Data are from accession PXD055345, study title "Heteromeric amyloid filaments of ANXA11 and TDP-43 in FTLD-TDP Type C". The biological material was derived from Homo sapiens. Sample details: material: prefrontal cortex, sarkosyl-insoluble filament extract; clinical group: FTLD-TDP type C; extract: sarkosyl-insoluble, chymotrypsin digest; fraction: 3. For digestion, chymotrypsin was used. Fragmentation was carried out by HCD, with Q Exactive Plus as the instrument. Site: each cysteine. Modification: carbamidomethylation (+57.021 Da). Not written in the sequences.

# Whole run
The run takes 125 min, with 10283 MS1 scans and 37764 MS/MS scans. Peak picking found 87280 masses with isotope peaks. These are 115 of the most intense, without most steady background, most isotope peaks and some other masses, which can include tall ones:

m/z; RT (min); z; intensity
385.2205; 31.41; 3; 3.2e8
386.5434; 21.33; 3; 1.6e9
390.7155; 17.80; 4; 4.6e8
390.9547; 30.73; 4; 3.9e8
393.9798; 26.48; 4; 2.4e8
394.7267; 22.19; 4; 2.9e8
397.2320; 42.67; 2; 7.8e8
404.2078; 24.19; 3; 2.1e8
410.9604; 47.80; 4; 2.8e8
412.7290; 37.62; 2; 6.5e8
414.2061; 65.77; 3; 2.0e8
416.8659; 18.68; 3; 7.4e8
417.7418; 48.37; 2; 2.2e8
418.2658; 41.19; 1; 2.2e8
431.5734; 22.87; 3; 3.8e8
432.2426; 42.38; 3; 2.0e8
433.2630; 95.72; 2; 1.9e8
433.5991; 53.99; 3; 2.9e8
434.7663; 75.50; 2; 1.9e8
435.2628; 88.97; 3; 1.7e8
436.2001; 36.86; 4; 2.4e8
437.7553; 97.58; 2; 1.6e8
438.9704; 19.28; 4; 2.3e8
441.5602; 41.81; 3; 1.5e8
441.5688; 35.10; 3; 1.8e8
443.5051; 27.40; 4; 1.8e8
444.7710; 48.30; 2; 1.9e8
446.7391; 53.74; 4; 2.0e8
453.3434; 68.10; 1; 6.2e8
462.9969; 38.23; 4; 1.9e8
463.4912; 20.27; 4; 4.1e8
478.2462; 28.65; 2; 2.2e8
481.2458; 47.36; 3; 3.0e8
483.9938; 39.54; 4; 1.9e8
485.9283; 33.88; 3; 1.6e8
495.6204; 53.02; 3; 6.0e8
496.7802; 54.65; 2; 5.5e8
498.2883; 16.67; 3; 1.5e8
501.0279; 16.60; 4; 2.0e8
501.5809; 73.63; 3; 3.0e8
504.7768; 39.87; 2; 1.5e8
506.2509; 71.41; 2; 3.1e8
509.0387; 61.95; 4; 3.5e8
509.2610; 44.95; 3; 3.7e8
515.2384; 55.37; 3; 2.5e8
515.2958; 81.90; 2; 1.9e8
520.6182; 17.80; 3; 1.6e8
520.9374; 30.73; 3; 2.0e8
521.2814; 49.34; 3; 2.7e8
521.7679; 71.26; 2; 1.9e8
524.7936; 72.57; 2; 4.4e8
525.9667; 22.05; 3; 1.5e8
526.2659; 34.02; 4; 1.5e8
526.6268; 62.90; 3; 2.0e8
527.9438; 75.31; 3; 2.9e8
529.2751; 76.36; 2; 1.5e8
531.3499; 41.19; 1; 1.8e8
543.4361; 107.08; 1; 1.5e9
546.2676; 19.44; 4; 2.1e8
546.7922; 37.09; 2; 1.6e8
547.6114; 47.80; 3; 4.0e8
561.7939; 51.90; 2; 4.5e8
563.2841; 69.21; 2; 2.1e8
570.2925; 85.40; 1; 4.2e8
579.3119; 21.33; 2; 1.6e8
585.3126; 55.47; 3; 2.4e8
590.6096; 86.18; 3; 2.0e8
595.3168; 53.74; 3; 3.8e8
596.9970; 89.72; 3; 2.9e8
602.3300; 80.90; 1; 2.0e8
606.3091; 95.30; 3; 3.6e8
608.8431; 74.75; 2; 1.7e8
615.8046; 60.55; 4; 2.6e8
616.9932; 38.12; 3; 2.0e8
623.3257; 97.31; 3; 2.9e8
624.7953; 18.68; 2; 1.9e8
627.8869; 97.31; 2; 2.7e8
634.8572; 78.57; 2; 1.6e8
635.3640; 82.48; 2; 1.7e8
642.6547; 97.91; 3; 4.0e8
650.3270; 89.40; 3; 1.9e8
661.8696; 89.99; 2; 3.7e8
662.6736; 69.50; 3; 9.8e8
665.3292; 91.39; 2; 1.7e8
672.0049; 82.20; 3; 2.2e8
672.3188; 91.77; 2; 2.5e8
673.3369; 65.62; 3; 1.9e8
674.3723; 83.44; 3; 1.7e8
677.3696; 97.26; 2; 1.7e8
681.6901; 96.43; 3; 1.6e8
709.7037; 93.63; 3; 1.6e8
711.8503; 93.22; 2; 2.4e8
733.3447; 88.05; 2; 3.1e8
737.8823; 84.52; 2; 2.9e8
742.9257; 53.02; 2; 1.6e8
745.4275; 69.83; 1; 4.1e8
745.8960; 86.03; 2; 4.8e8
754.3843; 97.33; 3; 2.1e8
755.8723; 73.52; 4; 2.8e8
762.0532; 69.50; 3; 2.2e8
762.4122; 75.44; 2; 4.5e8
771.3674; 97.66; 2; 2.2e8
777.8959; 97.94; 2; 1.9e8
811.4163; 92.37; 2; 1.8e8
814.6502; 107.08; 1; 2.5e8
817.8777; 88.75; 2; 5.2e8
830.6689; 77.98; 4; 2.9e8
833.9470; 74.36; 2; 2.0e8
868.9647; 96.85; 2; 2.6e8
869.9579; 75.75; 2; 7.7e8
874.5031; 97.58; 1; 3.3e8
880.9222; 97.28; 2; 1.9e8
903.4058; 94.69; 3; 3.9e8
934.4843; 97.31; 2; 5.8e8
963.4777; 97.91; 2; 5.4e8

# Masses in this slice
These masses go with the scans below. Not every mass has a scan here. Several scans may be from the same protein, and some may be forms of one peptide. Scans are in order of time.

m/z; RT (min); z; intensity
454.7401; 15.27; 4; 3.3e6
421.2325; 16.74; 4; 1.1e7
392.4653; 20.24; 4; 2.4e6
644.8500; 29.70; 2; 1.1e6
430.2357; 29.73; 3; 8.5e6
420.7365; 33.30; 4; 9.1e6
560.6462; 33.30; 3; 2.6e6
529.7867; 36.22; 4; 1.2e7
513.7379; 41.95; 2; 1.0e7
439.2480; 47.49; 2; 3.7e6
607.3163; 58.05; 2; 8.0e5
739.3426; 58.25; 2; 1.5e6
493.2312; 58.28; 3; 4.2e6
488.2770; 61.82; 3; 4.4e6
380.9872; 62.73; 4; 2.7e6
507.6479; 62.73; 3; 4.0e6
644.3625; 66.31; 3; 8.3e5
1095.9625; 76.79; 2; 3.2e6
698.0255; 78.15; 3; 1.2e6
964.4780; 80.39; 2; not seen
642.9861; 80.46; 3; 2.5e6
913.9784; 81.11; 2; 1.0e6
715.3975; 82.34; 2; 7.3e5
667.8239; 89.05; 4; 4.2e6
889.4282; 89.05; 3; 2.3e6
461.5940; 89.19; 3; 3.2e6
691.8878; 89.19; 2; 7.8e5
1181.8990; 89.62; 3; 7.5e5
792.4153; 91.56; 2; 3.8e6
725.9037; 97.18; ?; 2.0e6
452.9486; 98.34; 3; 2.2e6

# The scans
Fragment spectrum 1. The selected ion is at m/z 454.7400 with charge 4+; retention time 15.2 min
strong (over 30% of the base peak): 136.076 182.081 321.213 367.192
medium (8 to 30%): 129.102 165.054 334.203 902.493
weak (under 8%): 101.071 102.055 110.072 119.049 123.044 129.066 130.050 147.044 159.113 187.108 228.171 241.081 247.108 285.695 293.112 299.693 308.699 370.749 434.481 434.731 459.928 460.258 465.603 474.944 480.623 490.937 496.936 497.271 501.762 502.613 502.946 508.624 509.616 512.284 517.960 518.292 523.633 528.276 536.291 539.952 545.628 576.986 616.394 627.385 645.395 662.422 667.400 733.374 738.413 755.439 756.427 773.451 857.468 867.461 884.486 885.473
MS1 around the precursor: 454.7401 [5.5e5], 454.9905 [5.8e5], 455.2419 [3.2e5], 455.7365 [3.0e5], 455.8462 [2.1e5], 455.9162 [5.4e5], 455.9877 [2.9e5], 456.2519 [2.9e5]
Peak annotations: none
Candidates, best first: no peptide assigned

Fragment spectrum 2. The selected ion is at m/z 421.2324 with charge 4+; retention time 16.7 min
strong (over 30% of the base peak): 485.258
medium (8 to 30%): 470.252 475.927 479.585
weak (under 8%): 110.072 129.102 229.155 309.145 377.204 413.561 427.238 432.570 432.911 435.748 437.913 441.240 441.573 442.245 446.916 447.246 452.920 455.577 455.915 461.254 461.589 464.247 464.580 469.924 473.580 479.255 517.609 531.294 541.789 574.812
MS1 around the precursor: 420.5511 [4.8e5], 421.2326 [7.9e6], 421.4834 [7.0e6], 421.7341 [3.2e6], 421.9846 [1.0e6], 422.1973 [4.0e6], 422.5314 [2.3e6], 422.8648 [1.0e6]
Peak annotations:
| m/z | ion |
|---|---|
| 229.155 | y2 +PL |
| 435.748 | b8²⁺ |
| 541.789 | b10²⁺ +PD |
| 413.561 | b11³⁺ +R |
| 447.246 | b12³⁺ +T |
| 485.258 | b13³⁺ +N |
| 517.609 | b14³⁺ +P |
| 427.238 | b8-NH3²⁺ |
Candidates, best first:
#1 ESRKRAAAPDRTNPL (confidence 90%)

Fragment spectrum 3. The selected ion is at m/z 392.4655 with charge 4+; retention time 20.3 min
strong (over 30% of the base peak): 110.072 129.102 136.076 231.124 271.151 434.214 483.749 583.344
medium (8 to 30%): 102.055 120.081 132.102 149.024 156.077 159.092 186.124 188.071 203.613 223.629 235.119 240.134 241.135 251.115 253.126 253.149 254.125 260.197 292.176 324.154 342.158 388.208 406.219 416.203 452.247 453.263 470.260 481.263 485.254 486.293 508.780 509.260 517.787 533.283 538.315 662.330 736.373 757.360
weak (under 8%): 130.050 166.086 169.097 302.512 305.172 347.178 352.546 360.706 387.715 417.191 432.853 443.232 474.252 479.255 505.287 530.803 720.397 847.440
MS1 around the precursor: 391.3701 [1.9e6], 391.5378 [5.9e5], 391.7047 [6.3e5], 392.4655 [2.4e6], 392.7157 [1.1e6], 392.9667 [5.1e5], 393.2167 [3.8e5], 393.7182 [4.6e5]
Peak annotations:
| m/z | ion |
|---|---|
| 132.102 | y1 +L |
| 260.197 | y2 +K |
| 486.293 | y4 +PE |
| 583.344 | y5 +P |
| 292.176 | y5²⁺ |
| 720.397 | y6 +H |
| 360.706 | y6²⁺ |
| 453.263 | y8²⁺ +GK |
| 302.512 | y8³⁺ |
| 517.787 | y9²⁺ +E |
| 271.151 | b2 +NR |
| 434.214 | b3 +Y |
| 533.283 | b4 +V |
| 662.330 | b5 +E |
| 847.440 | b7 +GK |
| 479.255 | b12³⁺ |
| 508.780 | y9-H2O²⁺ |
| 254.125 | b2-NH3 |
| 416.203 | b3-H2O |
| 417.191 | b3-NH3 |
| 483.749 | b8-H2O²⁺ |
| 406.219 | a3 |
| 505.287 | a4 |
| 388.208 | precursor-NH3⁴⁺ |
| 186.124 | int(GK) |
| 235.119 | int(HP) |
| 324.154 | int(PPE) |
| 102.055 | imm(E) |
| 110.072 | imm(H) |
| 136.076 | imm(Y) |
Candidates, best first:
#1 NRYVEGKHPPEKL (confidence 99%)

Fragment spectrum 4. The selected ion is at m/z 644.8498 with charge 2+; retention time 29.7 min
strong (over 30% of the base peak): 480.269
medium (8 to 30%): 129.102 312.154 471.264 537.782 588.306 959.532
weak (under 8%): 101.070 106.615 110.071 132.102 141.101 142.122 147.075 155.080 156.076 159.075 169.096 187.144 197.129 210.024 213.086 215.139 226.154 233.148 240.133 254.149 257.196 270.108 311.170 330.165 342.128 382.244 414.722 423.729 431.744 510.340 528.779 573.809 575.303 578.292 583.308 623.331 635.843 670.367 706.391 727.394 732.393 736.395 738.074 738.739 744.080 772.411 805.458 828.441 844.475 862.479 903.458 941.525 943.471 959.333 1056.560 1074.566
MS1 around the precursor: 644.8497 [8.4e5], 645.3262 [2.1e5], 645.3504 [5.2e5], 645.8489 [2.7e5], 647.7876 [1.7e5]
Peak annotations:
| m/z | ion |
|---|---|
| 132.102 | y1 +L |
| 233.148 | y2 +T |
| 578.292 | y5 +KCG |
| 706.391 | y6 +K |
| 805.458 | y7 +V |
| 862.479 | y8 +G |
| 431.744 | y8²⁺ |
| 959.532 | y9 +P |
| 480.269 | y9²⁺ |
| 1074.566 | y10 +D |
| 537.782 | y10²⁺ |
| 588.306 | y11²⁺ +T |
| 215.139 | b2 +IT |
| 330.165 | b3 +D |
| 583.308 | b6 +PGV |
| 528.779 | b10²⁺ |
| 844.475 | y8-H2O |
| 941.525 | y9-H2O |
| 471.264 | y9-H2O²⁺ |
| 197.129 | b2-H2O |
| 312.154 | b3-H2O |
| 187.144 | a2 |
| 635.843 | precursor-H2O²⁺ |
| 155.080 | int(PG) |
| 159.075 | int(GT) |
| 213.086 | int(DP) |
| 254.149 | int(PGV) |
| 257.196 | int(KK) |
| 270.108 | int(DPG) |
| 382.244 | int(PGVK) |
| 510.340 | int(PGVKK) |
| 670.367 | int(PGVKKC) |
Candidates, best first:
#1 ITDPGVKKCGTL (confidence 99%)

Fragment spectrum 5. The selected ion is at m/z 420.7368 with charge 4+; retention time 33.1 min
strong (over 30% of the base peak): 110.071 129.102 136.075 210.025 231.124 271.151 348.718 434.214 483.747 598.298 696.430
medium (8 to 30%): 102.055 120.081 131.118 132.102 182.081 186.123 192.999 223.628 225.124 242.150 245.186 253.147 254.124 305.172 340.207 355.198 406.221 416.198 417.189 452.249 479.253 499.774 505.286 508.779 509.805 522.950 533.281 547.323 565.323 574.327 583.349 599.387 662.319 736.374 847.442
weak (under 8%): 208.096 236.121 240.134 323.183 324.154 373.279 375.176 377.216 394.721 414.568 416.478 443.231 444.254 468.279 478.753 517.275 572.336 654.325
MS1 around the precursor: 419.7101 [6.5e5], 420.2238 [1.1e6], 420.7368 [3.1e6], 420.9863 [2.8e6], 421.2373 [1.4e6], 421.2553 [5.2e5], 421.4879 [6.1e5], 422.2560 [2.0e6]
Compared with scan 3, the neutral mass is about 113.09 Da heavier. Shared peaks include scan 3's b2, b3, b4, b5, b7, b12³⁺ and y1. Shifted by that mass, divided by the ion's charge: that scan's y2 to 373.279 (y3 here), y5 to 696.430 (y6 here), y5²⁺ to 348.718 (y6²⁺ here), y8²⁺ to 509.805 (y9²⁺ here), y8³⁺ to 340.207 (y9³⁺ here).
Peak annotations:
| m/z | ion |
|---|---|
| 132.102 | y1 +L |
| 245.186 | y2 +L |
| 373.279 | y3 +K |
| 696.430 | y6 +PPE |
| 348.718 | y6²⁺ |
| 509.805 | y9²⁺ +GKH |
| 340.207 | y9³⁺ |
| 574.327 | y10²⁺ +E |
| 271.151 | b2 +NR |
| 434.214 | b3 +Y |
| 533.281 | b4 +V |
| 662.319 | b5 +E |
| 847.442 | b7 +GK |
| 654.325 | b11²⁺ |
| 479.253 | b12³⁺ +K |
| 565.323 | y10-H2O²⁺ |
| 254.124 | b2-NH3 |
| 417.189 | b3-NH3 |
| 483.747 | b8-H2O²⁺ |
| 406.221 | a3 |
| 505.286 | a4 |
| 416.478 | precursor-NH3⁴⁺ |
| 186.123 | int(GK) |
| 323.183 | int(GKH) |
| 324.154 | int(PPE) |
| 355.198 | int(PEK) |
| 452.249 | int(PPEK) |
| 468.279 | int(PEKL) |
| 102.055 | imm(E) |
| 110.071 | imm(H) |
| 136.075 | imm(Y) |
Candidates, best first:
#1 NRYVEGKHPPEKLL (confidence 99%)

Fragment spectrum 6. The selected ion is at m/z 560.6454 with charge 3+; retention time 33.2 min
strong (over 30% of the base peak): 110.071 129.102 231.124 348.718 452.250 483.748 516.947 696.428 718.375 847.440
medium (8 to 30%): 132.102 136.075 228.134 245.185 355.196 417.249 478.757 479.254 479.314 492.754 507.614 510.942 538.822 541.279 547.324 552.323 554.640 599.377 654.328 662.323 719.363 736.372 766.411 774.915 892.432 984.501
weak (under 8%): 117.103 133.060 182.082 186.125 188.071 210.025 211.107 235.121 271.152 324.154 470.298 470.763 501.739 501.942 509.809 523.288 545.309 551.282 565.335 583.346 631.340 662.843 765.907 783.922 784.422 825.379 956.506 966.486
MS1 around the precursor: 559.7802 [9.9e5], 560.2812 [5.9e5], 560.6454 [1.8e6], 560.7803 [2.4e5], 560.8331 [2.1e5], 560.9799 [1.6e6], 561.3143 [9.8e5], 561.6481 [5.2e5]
The same neutral mass as scan 5, in a different charge state and at about the same time. The peaks in common include that scan's b5, b7, b11²⁺, y1, y2, y6, y6²⁺ and y9²⁺.
Peak annotations:
| m/z | ion |
|---|---|
| 132.102 | y1 +L |
| 245.185 | y2 +L |
| 599.377 | y5 +PEK |
| 696.428 | y6 +P |
| 348.718 | y6²⁺ |
| 417.249 | y7²⁺ +H |
| 509.809 | y9²⁺ +GK |
| 271.152 | b2 +NR |
| 662.323 | b5 +YVE |
| 847.440 | b7 +GK |
| 984.501 | b8 +H |
| 492.754 | b8²⁺ |
| 541.279 | b9²⁺ +P |
| 654.328 | b11²⁺ +PE |
| 718.375 | b12²⁺ +K |
| 774.915 | b13²⁺ +L |
| 966.486 | b8-H2O |
| 483.748 | b8-H2O²⁺ |
| 765.907 | b13-H2O²⁺ |
| 766.411 | b13-NH3²⁺ |
| 956.506 | a8 |
| 554.640 | precursor-H2O³⁺ |
| 186.125 | int(GK) |
| 235.121 | int(HP) |
| 324.154 | int(PPE) |
| 355.196 | int(PEK) |
| 452.250 | int(PPEK) |
| 565.335 | int(PPEKL) |
| 110.071 | imm(H) |
| 136.075 | imm(Y) |
Candidates, best first:
#1 NRYVEGKHPPEKLL (confidence 99%)

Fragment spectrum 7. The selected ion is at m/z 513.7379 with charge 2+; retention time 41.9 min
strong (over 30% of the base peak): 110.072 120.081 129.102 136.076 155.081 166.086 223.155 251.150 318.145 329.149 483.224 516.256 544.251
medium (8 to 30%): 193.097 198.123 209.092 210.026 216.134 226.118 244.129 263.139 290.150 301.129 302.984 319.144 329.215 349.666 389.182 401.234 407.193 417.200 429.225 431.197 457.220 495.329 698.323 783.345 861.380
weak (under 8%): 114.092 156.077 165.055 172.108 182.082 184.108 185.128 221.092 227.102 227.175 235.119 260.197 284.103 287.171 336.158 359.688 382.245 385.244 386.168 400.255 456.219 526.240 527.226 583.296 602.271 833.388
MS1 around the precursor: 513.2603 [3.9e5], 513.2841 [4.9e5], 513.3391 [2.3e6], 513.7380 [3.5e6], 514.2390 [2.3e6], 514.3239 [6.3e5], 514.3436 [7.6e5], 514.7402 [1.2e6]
Peak annotations:
| m/z | ion |
|---|---|
| 166.086 | y1 +F |
| 329.149 | y2 +Y |
| 386.168 | y3 +G |
| 483.224 | y4 +P |
| 783.345 | y6 +YH |
| 456.219 | y7²⁺ +K |
| 244.129 | b2 +DK |
| 407.193 | b3 +Y |
| 544.251 | b4 +H |
| 698.323 | b6 +PG |
| 349.666 | b6²⁺ |
| 861.380 | b7 +Y |
| 431.197 | b7²⁺ |
| 226.118 | b2-H2O |
| 227.102 | b2-NH3 |
| 389.182 | b3-H2O |
| 526.240 | b4-H2O |
| 527.226 | b4-NH3 |
| 216.134 | a2 |
| 516.256 | a4 |
| 833.388 | a7 |
| 155.081 | int(PG) |
| 193.097 | int(GY-CO) |
| 221.092 | int(GY) |
| 235.119 | int(HP) |
| 301.129 | int(YH) |
| 318.145 | int(PGY) |
| 429.225 | int(KYH) |
| 110.072 | imm(H) |
| 120.081 | imm(F) |
| 136.076 | imm(Y) |
Candidates, best first:
#1 DKYHPGYF (confidence 99%)

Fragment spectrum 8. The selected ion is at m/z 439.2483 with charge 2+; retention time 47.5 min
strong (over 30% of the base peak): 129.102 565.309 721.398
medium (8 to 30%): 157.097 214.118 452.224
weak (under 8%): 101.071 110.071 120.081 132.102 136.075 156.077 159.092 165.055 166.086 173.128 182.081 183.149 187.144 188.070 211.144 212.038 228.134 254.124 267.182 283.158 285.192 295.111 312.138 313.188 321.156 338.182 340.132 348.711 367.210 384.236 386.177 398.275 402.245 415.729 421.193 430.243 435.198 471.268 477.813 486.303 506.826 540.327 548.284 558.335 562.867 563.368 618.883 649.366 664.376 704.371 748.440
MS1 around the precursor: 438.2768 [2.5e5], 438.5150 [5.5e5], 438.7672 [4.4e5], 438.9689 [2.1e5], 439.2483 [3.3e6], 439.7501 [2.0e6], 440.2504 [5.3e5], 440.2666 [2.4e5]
Peak annotations:
| m/z | ion |
|---|---|
| 182.081 | y1 +Y |
| 338.182 | y2 +R |
| 452.224 | y3 +N |
| 565.309 | y4 +L |
| 283.158 | y4²⁺ |
| 664.376 | y5 +V |
| 721.398 | y6 +G |
| 157.097 | b2 +GV |
| 214.118 | b3 +G |
| 313.188 | b4 +V |
| 348.711 | b7²⁺ +LNR |
| 321.156 | y2-NH3 |
| 435.198 | y3-NH3 |
| 548.284 | y4-NH3 |
| 704.371 | y6-NH3 |
| 129.102 | a2 |
| 285.192 | a4 |
| 430.243 | precursor-H2O²⁺ |
| 228.134 | int(LN) |
| 384.236 | int(LNR) |
| 136.075 | imm(Y) |
Candidates, best first:
#1 GVGVLNRY (confidence 99%)

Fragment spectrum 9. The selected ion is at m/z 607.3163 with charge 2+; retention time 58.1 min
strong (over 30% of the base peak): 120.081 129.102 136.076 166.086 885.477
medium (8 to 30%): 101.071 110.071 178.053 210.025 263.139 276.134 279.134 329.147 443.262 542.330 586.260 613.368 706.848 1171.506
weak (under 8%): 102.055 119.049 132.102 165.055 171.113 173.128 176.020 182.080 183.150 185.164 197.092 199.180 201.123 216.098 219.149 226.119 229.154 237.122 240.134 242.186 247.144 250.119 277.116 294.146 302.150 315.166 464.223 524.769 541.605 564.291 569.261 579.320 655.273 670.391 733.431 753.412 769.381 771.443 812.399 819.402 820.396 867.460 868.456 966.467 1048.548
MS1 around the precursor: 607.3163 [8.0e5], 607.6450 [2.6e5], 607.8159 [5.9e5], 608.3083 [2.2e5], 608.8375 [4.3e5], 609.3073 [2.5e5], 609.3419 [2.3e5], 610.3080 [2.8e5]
Peak annotations:
| m/z | ion |
|---|---|
| 166.086 | y1 +F |
| 329.147 | y2 +Y |
| 443.262 | b4 |
| 542.330 | b5 +V |
| 613.368 | b6 +A |
| 670.391 | b7 +G |
| 771.443 | b8 +T |
| 885.477 | b9 +N |
| 1048.548 | b10 +Y |
| 524.769 | b10²⁺ |
| 655.273 | y6-NH3 |
| 753.412 | b8-H2O |
| 867.460 | b9-H2O |
| 868.456 | b9-NH3 |
| 171.113 | int(VA) |
| 216.098 | int(SQ) |
| 315.166 | int(SQV) |
| 101.071 | imm(Q) |
| 120.081 | imm(F) |
| 136.076 | imm(Y) |
Candidates, best first:
#1 KSQVVAGTNYF (confidence 99%)

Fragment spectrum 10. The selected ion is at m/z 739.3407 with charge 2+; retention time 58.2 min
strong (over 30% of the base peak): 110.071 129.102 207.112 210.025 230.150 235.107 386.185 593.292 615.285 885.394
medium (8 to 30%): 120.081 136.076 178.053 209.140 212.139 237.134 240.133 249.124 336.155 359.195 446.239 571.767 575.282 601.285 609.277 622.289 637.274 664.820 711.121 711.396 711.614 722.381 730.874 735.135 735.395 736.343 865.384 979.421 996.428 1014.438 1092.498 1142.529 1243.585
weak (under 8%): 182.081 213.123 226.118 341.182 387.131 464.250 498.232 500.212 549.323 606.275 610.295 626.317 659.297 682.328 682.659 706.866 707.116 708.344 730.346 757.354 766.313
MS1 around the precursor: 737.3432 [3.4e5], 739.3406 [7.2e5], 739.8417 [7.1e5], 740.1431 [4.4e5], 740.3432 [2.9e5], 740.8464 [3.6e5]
Peak annotations:
| m/z | ion |
|---|---|
| 249.124 | y2 +VM |
| 386.185 | y3 +H |
| 659.297 | y5 +CI |
| 885.394 | y7 +PE |
| 1014.438 | y8 +E |
| 1142.529 | y9 +K |
| 571.767 | y9²⁺ |
| 1243.585 | y10 +T |
| 622.289 | y10²⁺ |
| 235.107 | b2 +SF |
| 336.155 | b3 +T |
| 464.250 | b4 +K |
| 593.292 | b5 +E |
| 979.421 | b8 +PEC |
| 1092.498 | b9 +I |
| 615.285 | b10²⁺ +H |
| 664.820 | b11²⁺ +V |
| 996.428 | y8-H2O |
| 446.239 | b4-H2O |
| 575.282 | b5-H2O |
| 606.275 | b10-H2O²⁺ |
| 207.112 | a2 |
| 730.346 | precursor-H2O²⁺ |
| 209.140 | int(HV-CO) |
| 212.139 | int(TK-H2O) |
| 230.150 | int(TK) |
| 237.134 | int(HV) |
| 387.131 | int(PEC) |
| 637.274 | int(PECIH) |
| 736.343 | int(PECIHV) |
| 110.071 | imm(H) |
| 120.081 | imm(F) |
Candidates, best first:
#1 SFTKEPECIHVM (confidence 99%)

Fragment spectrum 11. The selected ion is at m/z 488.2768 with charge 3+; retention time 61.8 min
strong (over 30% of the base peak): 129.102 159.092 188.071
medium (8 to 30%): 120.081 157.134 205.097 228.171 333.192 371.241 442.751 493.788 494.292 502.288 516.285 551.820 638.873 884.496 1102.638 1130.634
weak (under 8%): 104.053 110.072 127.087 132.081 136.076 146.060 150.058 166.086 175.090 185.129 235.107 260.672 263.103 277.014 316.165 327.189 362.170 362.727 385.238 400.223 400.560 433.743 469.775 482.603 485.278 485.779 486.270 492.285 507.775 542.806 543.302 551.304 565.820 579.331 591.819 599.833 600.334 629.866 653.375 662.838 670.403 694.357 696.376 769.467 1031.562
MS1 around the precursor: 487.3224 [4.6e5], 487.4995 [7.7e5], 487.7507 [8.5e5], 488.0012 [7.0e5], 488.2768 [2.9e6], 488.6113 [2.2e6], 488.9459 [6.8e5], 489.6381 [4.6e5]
Peak annotations:
| m/z | ion |
|---|---|
| 205.097 | y1 +W |
| 333.192 | y2 +K |
| 579.331 | y4 +FV |
| 694.357 | y5 +D |
| 185.129 | b2 +AL |
| 670.403 | b6 |
| 769.467 | b7 +V |
| 385.238 | b7²⁺ |
| 884.496 | b8 +D |
| 442.751 | b8²⁺ |
| 1031.562 | b9 +F |
| 516.285 | b9²⁺ |
| 1130.634 | b10 +V |
| 565.820 | b10²⁺ |
| 629.866 | b11²⁺ +K |
| 316.165 | y2-NH3 |
| 653.375 | b6-NH3 |
| 327.189 | b6-NH3²⁺ |
| 433.743 | b8-H2O²⁺ |
| 507.775 | b9-NH3²⁺ |
| 157.134 | a2 |
| 1102.638 | a10 |
| 482.603 | precursor-NH3³⁺ |
| 362.170 | int(VDF) |
| 120.081 | imm(F) |
| 159.092 | imm(W) |
Candidates, best first:
#1 ALRKSNVDFVKW (confidence 99%)

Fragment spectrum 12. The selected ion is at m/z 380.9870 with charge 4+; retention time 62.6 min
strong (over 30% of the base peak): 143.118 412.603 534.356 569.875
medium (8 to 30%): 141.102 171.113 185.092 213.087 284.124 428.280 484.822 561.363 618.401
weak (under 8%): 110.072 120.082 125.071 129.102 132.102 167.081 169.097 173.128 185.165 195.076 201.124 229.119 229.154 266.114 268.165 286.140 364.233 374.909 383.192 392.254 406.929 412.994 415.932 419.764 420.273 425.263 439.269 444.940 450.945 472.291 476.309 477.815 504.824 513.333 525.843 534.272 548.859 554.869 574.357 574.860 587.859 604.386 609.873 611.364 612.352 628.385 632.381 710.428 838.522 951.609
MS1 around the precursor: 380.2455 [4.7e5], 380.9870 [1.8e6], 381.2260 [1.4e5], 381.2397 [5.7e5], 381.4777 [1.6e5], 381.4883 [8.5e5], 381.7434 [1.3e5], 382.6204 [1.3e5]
Peak annotations:
| m/z | ion |
|---|---|
| 132.102 | y1 +L |
| 229.154 | y2 +P |
| 472.291 | y4 +RS |
| 628.385 | y5 +R |
| 364.233 | y6²⁺ +V |
| 428.280 | y7²⁺ +K |
| 484.822 | y8²⁺ +I |
| 534.356 | y9²⁺ +V |
| 569.875 | y10²⁺ +A |
| 618.401 | y11²⁺ +P |
| 412.603 | y11³⁺ |
| 450.945 | y12³⁺ +D |
| 171.113 | b2 +GL |
| 286.140 | b3 +D |
| 383.192 | b4 +P |
| 611.364 | y5-NH3 |
| 710.428 | y6-NH3 |
| 838.522 | y7-NH3 |
| 419.764 | y7-NH3²⁺ |
| 951.609 | y8-NH3 |
| 476.309 | y8-NH3²⁺ |
| 525.843 | y9-NH3²⁺ |
| 561.363 | y10-NH3²⁺ |
| 143.118 | a2 |
| 141.102 | int(PA-CO) |
| 167.081 | int(SP-H2O) |
| 169.097 | int(PA) |
| 185.092 | int(SP) |
| 201.124 | int(LD-CO) |
| 213.087 | int(DP) |
| 229.119 | int(LD) |
| 268.165 | int(PAV) |
| 284.124 | int(DPA) |
Candidates, best first:
#1 GLDPAVIKVRRSPL (confidence 99%)

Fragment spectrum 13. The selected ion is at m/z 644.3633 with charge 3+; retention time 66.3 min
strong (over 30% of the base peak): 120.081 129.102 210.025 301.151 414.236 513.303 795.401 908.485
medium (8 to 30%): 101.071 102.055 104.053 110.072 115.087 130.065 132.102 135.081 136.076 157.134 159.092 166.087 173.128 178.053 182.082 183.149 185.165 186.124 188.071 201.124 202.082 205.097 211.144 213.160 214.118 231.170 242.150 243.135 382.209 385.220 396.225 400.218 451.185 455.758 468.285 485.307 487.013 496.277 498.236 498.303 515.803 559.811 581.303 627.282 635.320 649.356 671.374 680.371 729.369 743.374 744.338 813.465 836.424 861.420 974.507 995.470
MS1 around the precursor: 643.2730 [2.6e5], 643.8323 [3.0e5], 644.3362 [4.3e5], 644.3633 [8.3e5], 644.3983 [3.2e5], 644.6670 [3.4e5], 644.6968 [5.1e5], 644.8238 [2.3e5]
Peak annotations:
| m/z | ion |
|---|---|
| 182.082 | y1 +Y |
| 581.303 | y5 |
| 680.371 | y6 +V |
| 795.401 | y7 +D |
| 908.485 | y8 +I |
| 559.811 | y10²⁺ +PI |
| 385.220 | b4 |
| 671.374 | b7 +KTG |
| 813.465 | b9 +AA |
| 455.758 | b10²⁺ +P |
| 115.087 | a2 |
| 301.151 | int(TGAA) |
| 136.076 | imm(Y) |
Candidates, best first:
#1 AAKNKTGAAPIIDVVRSGY (confidence 99%)

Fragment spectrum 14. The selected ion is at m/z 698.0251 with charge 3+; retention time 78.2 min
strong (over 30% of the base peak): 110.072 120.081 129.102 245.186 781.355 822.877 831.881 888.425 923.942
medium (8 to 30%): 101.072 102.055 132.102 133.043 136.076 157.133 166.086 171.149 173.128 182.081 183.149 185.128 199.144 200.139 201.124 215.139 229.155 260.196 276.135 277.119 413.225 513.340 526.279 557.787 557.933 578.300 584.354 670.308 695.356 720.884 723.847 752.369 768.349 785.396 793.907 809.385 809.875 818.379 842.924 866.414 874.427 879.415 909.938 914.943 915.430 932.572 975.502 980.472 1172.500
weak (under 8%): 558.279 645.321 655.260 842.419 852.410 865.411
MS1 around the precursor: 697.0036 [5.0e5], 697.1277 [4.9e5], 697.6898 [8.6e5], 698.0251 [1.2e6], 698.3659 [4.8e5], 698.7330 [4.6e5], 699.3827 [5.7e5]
Peak annotations:
| m/z | ion |
|---|---|
| 132.102 | y1 +L |
| 245.186 | y2 +L |
| 413.225 | b4 |
| 695.356 | b7 +PGQ |
| 752.369 | b8 +G |
| 866.414 | b10 +GG |
| 980.472 | b12 +GG |
| 723.847 | b16²⁺ |
| 781.355 | b17²⁺ +D |
| 831.881 | b18²⁺ +T |
| 888.425 | b19²⁺ +L |
| 923.942 | b20²⁺ +A |
| 822.877 | b18-H2O²⁺ |
| 879.415 | b19-H2O²⁺ |
| 914.943 | b20-H2O²⁺ |
| 915.430 | b20-NH3²⁺ |
| 157.133 | int(LA-CO) |
| 173.128 | int(LS-CO) |
| 185.128 | int(LA) |
| 201.124 | int(LS) |
| 215.139 | int(TL) |
| 101.072 | imm(Q) |
| 102.055 | imm(E) |
| 110.072 | imm(H) |
Candidates, best first:
#1 RQGAPGQGGGGGLSHEDTLALL selected as M+1 (confidence 99%)

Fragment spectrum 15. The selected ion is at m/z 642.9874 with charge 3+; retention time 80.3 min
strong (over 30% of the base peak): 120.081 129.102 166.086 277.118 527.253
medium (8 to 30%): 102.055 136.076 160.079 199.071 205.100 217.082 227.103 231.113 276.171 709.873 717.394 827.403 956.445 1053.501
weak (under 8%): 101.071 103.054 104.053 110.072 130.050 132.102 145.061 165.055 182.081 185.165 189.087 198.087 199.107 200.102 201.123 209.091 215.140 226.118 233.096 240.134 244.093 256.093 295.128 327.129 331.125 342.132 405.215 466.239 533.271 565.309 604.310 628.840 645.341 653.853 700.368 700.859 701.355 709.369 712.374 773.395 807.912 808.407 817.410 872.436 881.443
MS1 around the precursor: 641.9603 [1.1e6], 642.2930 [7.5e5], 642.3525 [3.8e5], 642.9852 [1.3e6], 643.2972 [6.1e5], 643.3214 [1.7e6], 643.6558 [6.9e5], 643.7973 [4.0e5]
Peak annotations:
| m/z | ion |
|---|---|
| 166.086 | y1 +F |
| 295.128 | y2 +E |
| 276.171 | b2 +FK |
| 405.215 | b3 +E |
| 533.271 | b4 +Q |
| 604.310 | b5 +A |
| 717.394 | b6 +L |
| 645.341 | b11²⁺ |
| 709.369 | b12²⁺ +Q |
| 773.395 | b14²⁺ +AG |
| 881.443 | b16²⁺ +SE |
| 277.118 | y2-H2O |
| 700.368 | b6-NH3 |
| 700.859 | b12-NH3²⁺ |
| 807.912 | b15-H2O²⁺ |
| 808.407 | b15-NH3²⁺ |
| 872.436 | b16-H2O²⁺ |
| 145.061 | int(GS) |
| 189.087 | int(SE-CO) |
| 199.071 | int(SE-H2O) |
| 200.102 | int(QA) |
| 201.123 | int(LS) |
| 217.082 | int(SE) |
| 244.093 | int(DQ) |
| 331.125 | int(SDQ) |
| 101.071 | imm(Q) |
| 102.055 | imm(E) |
| 120.081 | imm(F) |
| 701.355 | b12-NH3²⁺+i |
| 709.873 | b12²⁺+i |
Candidates, best first:
#1 FKEQALKELSDQAGSEF (confidence 98%)
Likely also present: MTPEDFVQRY, 2+, precursor 643.30. Ions: y1 182.081, b2 233.096, y3 466.239, y4 565.309, y5 712.374, y6 827.403, y7 956.445, y8 1053.501

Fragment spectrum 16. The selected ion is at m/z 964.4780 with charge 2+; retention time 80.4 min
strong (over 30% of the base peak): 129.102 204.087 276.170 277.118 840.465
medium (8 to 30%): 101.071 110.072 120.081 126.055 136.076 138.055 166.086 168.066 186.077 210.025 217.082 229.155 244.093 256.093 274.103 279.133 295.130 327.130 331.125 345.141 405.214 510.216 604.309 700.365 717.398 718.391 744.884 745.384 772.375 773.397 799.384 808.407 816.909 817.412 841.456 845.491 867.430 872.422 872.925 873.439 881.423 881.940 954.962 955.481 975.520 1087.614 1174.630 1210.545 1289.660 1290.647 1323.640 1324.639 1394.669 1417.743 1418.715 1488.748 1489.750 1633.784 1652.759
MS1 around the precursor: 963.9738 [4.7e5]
Peak annotations:
| m/z | ion |
|---|---|
| 166.086 | y1 +F |
| 295.130 | y2 +E |
| 510.216 | y5 +AGS |
| 1210.545 | y11 |
| 1323.640 | y12 +L |
| 1394.669 | y13 +A |
| 276.170 | b2 +FK |
| 405.214 | b3 +E |
| 604.309 | b5 +QA |
| 717.398 | b6 +L |
| 845.491 | b7 +K |
| 1087.614 | b9 +EL |
| 1174.630 | b10 +S |
| 1289.660 | b11 +D |
| 1417.743 | b12 +Q |
| 1488.748 | b13 +A |
| 744.884 | b13²⁺ |
| 773.397 | b14²⁺ +G |
| 816.909 | b15²⁺ +S |
| 881.423 | b16²⁺ +E |
| 277.118 | y2-H2O |
| 1633.784 | y15-H2O |
| 881.940 | y16-NH3²⁺ |
| 700.365 | b6-NH3 |
| 808.407 | b15-NH3²⁺ |
| 872.422 | b16-H2O²⁺ |
| 872.925 | b16-NH3²⁺ |
| 954.962 | precursor-H2O²⁺ |
| 955.481 | precursor-NH3²⁺ |
| 217.082 | int(SE) |
| 244.093 | int(DQ) |
| 256.093 | int(GSE-H2O) |
| 274.103 | int(GSE) |
| 331.125 | int(SDQ) |
| 345.141 | int(AGSE) |
| 101.071 | imm(Q) |
| 120.081 | imm(F) |
| 745.384 | b13²⁺+i |
| 817.412 | b15²⁺+i |
| 1324.639 | y12+i |
| 1489.750 | b13+i |
Candidates, best first:
#1 FKEQALKELSDQAGSEF selected as M+1 (confidence 99%)

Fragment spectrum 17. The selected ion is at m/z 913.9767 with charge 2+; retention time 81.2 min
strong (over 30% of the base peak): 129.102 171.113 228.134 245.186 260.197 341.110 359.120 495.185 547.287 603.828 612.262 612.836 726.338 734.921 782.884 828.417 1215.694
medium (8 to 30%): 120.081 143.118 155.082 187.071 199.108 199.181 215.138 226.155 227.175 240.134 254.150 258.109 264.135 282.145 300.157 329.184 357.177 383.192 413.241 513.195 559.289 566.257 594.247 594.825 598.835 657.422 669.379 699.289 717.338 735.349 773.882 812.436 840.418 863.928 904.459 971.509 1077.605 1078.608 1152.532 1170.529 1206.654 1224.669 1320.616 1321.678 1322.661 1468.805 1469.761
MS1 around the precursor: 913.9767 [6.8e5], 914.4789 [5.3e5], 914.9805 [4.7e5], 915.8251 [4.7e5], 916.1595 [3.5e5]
Peak annotations:
| m/z | ion |
|---|---|
| 245.186 | y2 +LL |
| 657.422 | y6 |
| 1215.694 | y11 |
| 734.921 | y14²⁺ +PGV |
| 187.071 | b2 +EG |
| 359.120 | b4 +GD |
| 513.195 | b6 +PG |
| 612.262 | b7 +V |
| 699.289 | b8 +S |
| 1170.529 | b12 |
| 735.349 | b15²⁺ +PTT |
| 227.175 | y2-H2O |
| 812.436 | y16-NH3²⁺ |
| 341.110 | b4-H2O |
| 495.185 | b6-H2O |
| 594.247 | b7-H2O |
| 1152.532 | b12-H2O |
| 726.338 | b15-H2O²⁺ |
| 782.884 | b16-H2O²⁺ |
| 254.150 | int(PGV) |
| 282.145 | int(TPT-H2O) |
| 300.157 | int(TPT) |
| 413.241 | int(PTTI) |
Candidates, best first:
#1 EGGDPGVSNQKTPTTILL (confidence 90%)

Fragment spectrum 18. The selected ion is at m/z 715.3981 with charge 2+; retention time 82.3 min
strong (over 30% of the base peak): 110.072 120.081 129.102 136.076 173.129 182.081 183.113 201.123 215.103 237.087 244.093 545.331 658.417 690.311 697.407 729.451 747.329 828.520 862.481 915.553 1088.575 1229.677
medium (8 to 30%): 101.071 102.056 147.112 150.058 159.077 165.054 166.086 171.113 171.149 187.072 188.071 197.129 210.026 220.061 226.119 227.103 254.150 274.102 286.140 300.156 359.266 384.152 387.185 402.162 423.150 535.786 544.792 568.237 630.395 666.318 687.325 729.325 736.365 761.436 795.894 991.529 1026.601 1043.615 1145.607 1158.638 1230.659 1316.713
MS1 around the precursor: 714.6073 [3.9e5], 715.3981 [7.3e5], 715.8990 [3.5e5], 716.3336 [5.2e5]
Peak annotations:
| m/z | ion |
|---|---|
| 147.112 | y1 +K |
| 359.266 | y3 +LV |
| 545.331 | y5 +GE |
| 658.417 | y6 +L |
| 729.451 | y7 +A |
| 828.520 | y8 +V |
| 915.553 | y9 +S |
| 1043.615 | y10 +Q |
| 1158.638 | y11 +D |
| 1229.677 | y12 +A |
| 1316.713 | y13 +S |
| 201.123 | b2 +IS |
| 387.185 | b4 +AD |
| 129.102 | y1-H2O |
| 183.113 | b2-H2O |
| 254.150 | b3-H2O |
| 173.129 | a2 |
| 274.102 | int(SAD) |
| 300.156 | int(LGE) |
| 402.162 | int(SADQ) |
| 101.071 | imm(Q) |
| 102.056 | imm(E) |
Candidates, best first:
#1 ISADQSVALGELVK (confidence 99%)

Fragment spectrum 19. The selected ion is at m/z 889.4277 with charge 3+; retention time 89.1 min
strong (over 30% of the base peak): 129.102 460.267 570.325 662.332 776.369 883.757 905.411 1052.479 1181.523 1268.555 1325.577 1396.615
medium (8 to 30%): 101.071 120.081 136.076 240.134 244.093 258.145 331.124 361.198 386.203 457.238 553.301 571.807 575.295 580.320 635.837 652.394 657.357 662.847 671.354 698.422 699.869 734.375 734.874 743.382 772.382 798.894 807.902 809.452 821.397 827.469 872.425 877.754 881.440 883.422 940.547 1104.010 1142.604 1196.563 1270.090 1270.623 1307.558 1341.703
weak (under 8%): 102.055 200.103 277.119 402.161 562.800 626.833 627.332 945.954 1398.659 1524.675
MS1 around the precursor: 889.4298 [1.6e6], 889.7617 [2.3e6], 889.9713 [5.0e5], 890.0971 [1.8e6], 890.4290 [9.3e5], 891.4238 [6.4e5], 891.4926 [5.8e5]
Peak annotations:
| m/z | ion |
|---|---|
| 361.198 | y2 +RW |
| 460.267 | y3 +V |
| 575.295 | y4 +D |
| 662.332 | y5 +S |
| 776.369 | y6 +N |
| 905.411 | y7 +E |
| 1052.479 | y8 +F |
| 1181.523 | y9 +E |
| 1268.555 | y10 +S |
| 1325.577 | y11 +G |
| 1396.615 | y12 +A |
| 1524.675 | y13 +Q |
| 258.145 | b2 +KE |
| 386.203 | b3 +Q |
| 457.238 | b4 +A |
| 570.325 | b5 +L |
| 698.422 | b6 +K |
| 827.469 | b7 +E |
| 940.547 | b8 +L |
| 1142.604 | b10 +SD |
| 571.807 | b10²⁺ |
| 635.837 | b11²⁺ +Q |
| 1341.703 | b12 +A |
| 671.354 | b12²⁺ |
| 699.869 | b13²⁺ +G |
| 743.382 | b14²⁺ +S |
| 807.902 | b15²⁺ +E |
| 881.440 | b16²⁺ +F |
| 945.954 | b17²⁺ +E |
| 1104.010 | b20²⁺ +NSD |
| 1307.558 | y11-H2O |
| 1196.563 | y21-NH3²⁺ |
| 240.134 | b2-H2O |
| 553.301 | b5-NH3 |
| 809.452 | b7-H2O |
| 562.800 | b10-H2O²⁺ |
| 626.833 | b11-H2O²⁺ |
| 662.847 | b12-NH3²⁺ |
| 734.375 | b14-H2O²⁺ |
| 734.874 | b14-NH3²⁺ |
| 798.894 | b15-H2O²⁺ |
| 872.425 | b16-H2O²⁺ |
| 883.422 | precursor-H2O³⁺ |
| 883.757 | precursor-NH3³⁺ |
| 200.103 | int(QA) |
| 244.093 | int(DQ) |
| 277.119 | int(EF) |
| 331.124 | int(SDQ) |
| 402.161 | int(SDQA) |
| 101.071 | imm(Q) |
| 102.055 | imm(E) |
| 120.081 | imm(F) |
| 627.332 | b11-H2O²⁺+i |
Candidates, best first:
#1 KEQALKELSDQAGSEFENSDVRW (confidence 99%)

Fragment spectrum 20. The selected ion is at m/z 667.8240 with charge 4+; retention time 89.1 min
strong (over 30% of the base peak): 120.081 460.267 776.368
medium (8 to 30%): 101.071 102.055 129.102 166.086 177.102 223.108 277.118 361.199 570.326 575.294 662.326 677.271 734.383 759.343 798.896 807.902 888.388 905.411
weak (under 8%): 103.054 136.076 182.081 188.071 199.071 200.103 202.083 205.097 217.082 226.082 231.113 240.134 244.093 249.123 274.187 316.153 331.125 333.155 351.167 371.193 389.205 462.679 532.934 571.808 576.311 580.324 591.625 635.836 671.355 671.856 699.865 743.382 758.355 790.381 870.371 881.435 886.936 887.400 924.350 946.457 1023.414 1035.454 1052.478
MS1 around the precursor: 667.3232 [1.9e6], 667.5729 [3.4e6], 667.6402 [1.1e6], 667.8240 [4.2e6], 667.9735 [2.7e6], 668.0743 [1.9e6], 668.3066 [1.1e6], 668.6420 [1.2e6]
Peak annotations:
| m/z | ion |
|---|---|
| 205.097 | y1 +W |
| 361.199 | y2 +R |
| 460.267 | y3 +V |
| 575.294 | y4 +D |
| 662.326 | y5 +S |
| 776.368 | y6 +N |
| 905.411 | y7 +E |
| 1052.478 | y8 +F |
| 570.326 | b5 |
| 571.808 | b10²⁺ |
| 635.836 | b11²⁺ +Q |
| 671.355 | b12²⁺ +A |
| 699.865 | b13²⁺ +G |
| 743.382 | b14²⁺ +S |
| 807.902 | b15²⁺ +E |
| 881.435 | b16²⁺ +F |
| 758.355 | y6-H2O |
| 759.343 | y6-NH3 |
| 887.400 | y7-H2O |
| 888.388 | y7-NH3 |
| 1035.454 | y8-NH3 |
| 240.134 | b2-H2O |
| 798.896 | b15-H2O²⁺ |
| 199.071 | int(SE-H2O) |
| 200.103 | int(QA) |
| 202.083 | int(NS) |
| 217.082 | int(SE) |
| 244.093 | int(DQ) |
| 249.123 | int(EF-CO) |
| 277.118 | int(EF) |
| 316.153 | int(LSD) |
| 331.125 | int(SDQ) |
| 101.071 | imm(Q) |
| 102.055 | imm(E) |
| 120.081 | imm(F) |
| 671.856 | b12²⁺+i |
Candidates, best first:
#1 KEQALKELSDQAGSEFENSDVRW selected as M+2 (confidence 99%)

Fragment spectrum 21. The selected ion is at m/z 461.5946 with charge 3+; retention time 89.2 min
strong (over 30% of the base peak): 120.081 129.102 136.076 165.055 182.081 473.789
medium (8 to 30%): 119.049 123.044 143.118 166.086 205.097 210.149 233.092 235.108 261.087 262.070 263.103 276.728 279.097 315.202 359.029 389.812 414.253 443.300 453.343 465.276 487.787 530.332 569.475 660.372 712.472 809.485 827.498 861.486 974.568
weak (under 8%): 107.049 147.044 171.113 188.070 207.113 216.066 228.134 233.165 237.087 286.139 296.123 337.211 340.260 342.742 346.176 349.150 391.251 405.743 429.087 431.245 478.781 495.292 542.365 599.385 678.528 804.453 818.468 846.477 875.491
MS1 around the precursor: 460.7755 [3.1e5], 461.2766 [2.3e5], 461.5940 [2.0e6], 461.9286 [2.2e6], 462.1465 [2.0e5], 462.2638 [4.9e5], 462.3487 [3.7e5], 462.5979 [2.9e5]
Peak annotations:
| m/z | ion |
|---|---|
| 182.081 | y1 +Y |
| 296.123 | y2 +N |
| 315.202 | b3 +KSV |
| 443.300 | b4 +K |
| 542.365 | b5 +V |
| 599.385 | b6 +G |
| 712.472 | b7 +I |
| 827.498 | b8 +D |
| 414.253 | b8²⁺ |
| 974.568 | b9 +F |
| 487.787 | b9²⁺ |
| 279.097 | y2-NH3 |
| 809.485 | b8-H2O |
| 405.743 | b8-NH3²⁺ |
| 478.781 | b9-H2O²⁺ |
| 143.118 | int(GI-CO) |
| 171.113 | int(GI) |
| 228.134 | int(LN) |
| 235.108 | int(DF-CO) |
| 263.103 | int(DF) |
| 286.139 | int(GID) |
| 120.081 | imm(F) |
| 136.076 | imm(Y) |
Candidates, best first:
#1 KSVKVGIDFLNY (confidence 99%)

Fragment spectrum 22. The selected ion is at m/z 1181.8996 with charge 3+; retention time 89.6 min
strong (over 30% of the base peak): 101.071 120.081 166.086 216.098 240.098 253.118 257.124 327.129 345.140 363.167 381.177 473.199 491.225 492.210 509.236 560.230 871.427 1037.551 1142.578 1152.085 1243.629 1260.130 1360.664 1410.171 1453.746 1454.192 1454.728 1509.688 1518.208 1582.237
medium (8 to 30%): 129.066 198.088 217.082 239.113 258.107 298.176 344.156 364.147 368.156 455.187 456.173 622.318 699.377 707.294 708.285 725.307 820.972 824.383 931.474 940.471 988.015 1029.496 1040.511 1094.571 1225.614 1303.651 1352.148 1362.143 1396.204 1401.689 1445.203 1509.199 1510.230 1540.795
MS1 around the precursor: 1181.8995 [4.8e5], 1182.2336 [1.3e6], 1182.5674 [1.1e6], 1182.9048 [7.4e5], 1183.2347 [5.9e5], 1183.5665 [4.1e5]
Peak annotations:
| m/z | ion |
|---|---|
| 166.086 | y1 +F |
| 253.118 | y2 +S |
| 381.177 | y3 +Q |
| 509.236 | y4 +Q |
| 725.307 | y6 +SE |
| 824.383 | y7 +V |
| 699.377 | b7 |
| 871.427 | b9 +GD |
| 1029.496 | b11 +TG |
| 1142.578 | b12 +I |
| 1243.629 | b13 +T |
| 622.318 | b13²⁺ |
| 1540.795 | b16 +PLS |
| 931.474 | b19²⁺ +PSH |
| 988.015 | b20²⁺ +I |
| 1037.551 | b21²⁺ +V |
| 1094.571 | b22²⁺ +N |
| 1152.085 | b23²⁺ +D |
| 1260.130 | b25²⁺ +TD |
| 1360.664 | b27²⁺ +SN |
| 363.167 | y3-H2O |
| 364.147 | y3-NH3 |
| 491.225 | y4-H2O |
| 492.210 | y4-NH3 |
| 707.294 | y6-H2O |
| 708.285 | y6-NH3 |
| 1225.614 | b13-H2O |
| 1352.148 | b27-NH3²⁺ |
| 1401.689 | b28-NH3²⁺ |
| 1445.203 | b29-NH3²⁺ |
| 198.088 | int(QS-H2O) |
| 216.098 | int(QS) |
| 217.082 | int(DT) |
| 240.098 | int(EQ-H2O) |
| 257.124 | int(QQ) |
| 258.107 | int(EQ) |
| 298.176 | int(PLS) |
| 327.129 | int(SEQ-H2O) |
| 344.156 | int(QQS) |
| 345.140 | int(SEQ) |
| 473.199 | int(SEQQ) |
| 101.071 | imm(Q) |
| 120.081 | imm(F) |
Candidates, best first:
#1 SSPARSLGDTGITPLSPSHIVNDTDSNVSEQQSF (confidence 99%)

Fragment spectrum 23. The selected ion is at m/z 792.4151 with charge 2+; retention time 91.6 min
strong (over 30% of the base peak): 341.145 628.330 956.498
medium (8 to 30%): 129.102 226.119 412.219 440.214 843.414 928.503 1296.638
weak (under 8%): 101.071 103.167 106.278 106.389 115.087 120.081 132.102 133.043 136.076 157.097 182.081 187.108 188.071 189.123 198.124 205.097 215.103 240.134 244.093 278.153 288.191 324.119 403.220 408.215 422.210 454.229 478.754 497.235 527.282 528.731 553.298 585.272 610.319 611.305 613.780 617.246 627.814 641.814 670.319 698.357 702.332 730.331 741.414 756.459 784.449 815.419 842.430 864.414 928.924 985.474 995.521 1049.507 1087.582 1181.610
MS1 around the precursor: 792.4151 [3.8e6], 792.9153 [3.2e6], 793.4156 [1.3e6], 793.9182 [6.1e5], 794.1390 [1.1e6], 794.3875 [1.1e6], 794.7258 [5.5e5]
Peak annotations:
| m/z | ion |
|---|---|
| 132.102 | y1 +L |
| 189.123 | y2 +G |
| 288.191 | y3 +V |
| 403.220 | y4 +D |
| 628.330 | y6 +PQ |
| 741.414 | y7 +I |
| 617.246 | b5 |
| 730.331 | b6 +I |
| 843.414 | b7 +I |
| 422.210 | b7²⁺ |
| 956.498 | b8 +I |
| 478.754 | b8²⁺ |
| 527.282 | b9²⁺ +P |
| 1181.610 | b10 +Q |
| 1296.638 | b11 +D |
| 698.357 | b12²⁺ +V |
| 610.319 | y6-H2O |
| 611.305 | y6-NH3 |
| 702.332 | a6 |
| 815.419 | a7 |
| 928.503 | a8 |
| 129.102 | int(VG-CO) |
| 157.097 | int(VG) |
| 187.108 | int(DV-CO) |
| 198.124 | int(PQ-CO) |
| 215.103 | int(DV) |
| 226.119 | int(PQ) |
| 244.093 | int(DQ) |
| 341.145 | int(PQD) |
| 440.214 | int(PQDV) |
| 454.229 | int(IPQD) |
| 497.235 | int(PQDVG) |
| 101.071 | imm(Q) |
| 133.043 | imm(C(cam)) |
Candidates, best first:
#1 GDQCRIIIPQDVGL (confidence 99%)

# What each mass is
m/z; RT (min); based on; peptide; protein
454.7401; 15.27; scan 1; no label; -
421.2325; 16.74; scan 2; ESRKRAAAPDRTNPL; HSPA12A
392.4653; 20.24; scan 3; NRYVEGKHPPEKL; HSPA12A
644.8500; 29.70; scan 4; ITDPGVKKCGTL; HSPA12A
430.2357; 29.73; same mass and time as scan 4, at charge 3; ITDPGVKKCGTL; HSPA12A
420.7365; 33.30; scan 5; NRYVEGKHPPEKLL; HSPA12A
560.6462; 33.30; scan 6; NRYVEGKHPPEKLL; HSPA12A
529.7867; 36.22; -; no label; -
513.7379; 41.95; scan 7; DKYHPGYF; RPL27A
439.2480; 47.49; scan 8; GVGVLNRY; HSPA12A
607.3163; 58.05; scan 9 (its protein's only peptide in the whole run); KSQVVAGTNYF; CSTB (rests on one peptide)
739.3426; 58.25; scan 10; SFTKEPECIHVM; HSPA12A
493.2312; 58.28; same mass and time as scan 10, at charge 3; SFTKEPECIHVM; HSPA12A
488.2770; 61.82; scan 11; ALRKSNVDFVKW; HSPA12A
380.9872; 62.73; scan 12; GLDPAVIKVRRSPL; HSPA12A
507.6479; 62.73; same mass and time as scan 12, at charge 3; GLDPAVIKVRRSPL; HSPA12A
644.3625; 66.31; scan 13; AAKNKTGAAPIIDVVRSGY; RPL27A
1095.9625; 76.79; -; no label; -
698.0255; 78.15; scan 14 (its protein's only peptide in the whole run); RQGAPGQGGGGGLSHEDTLALL selected as M+1; SUN2 (rests on one peptide)
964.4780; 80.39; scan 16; FKEQALKELSDQAGSEF selected as M+1; HSPA12A
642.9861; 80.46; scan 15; FKEQALKELSDQAGSEF; HSPA12A
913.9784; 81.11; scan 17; EGGDPGVSNQKTPTTILL; HSPA12A
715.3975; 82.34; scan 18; ISADQSVALGELVK; HSPA12A
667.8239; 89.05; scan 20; KEQALKELSDQAGSEFENSDVRW selected as M+2; HSPA12A
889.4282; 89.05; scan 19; KEQALKELSDQAGSEFENSDVRW; HSPA12A
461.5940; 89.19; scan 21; KSVKVGIDFLNY; HSPA12A
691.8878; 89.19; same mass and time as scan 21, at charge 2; KSVKVGIDFLNY; HSPA12A
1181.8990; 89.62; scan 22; SSPARSLGDTGITPLSPSHIVNDTDSNVSEQQSF; HSPA12A
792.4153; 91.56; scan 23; GDQCRIIIPQDVGL; HSPA12A
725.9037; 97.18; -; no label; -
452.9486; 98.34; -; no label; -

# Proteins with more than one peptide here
- Scans 2, 3, 4, 5, 6, 8, 10, 11, 12, 15, 16, 17, 18, 19, 20, 21, 22 and 23: 15 peptides of Heat shock 70 kDa protein 12A (HSPA12A, O43301). These scans cover residues 22-55, 73-84, 88-105, 176-199, 387-401, 424-435, 499-512, 522-535, 538-556, 572-585, 613-624 and 664-675 of its 675 residues.
- Scans 7 and 13: 2 peptides of Large ribosomal subunit protein uL15 (RPL27A, P46776). These scans cover residues 46-53 and 90-108 of its 148 residues.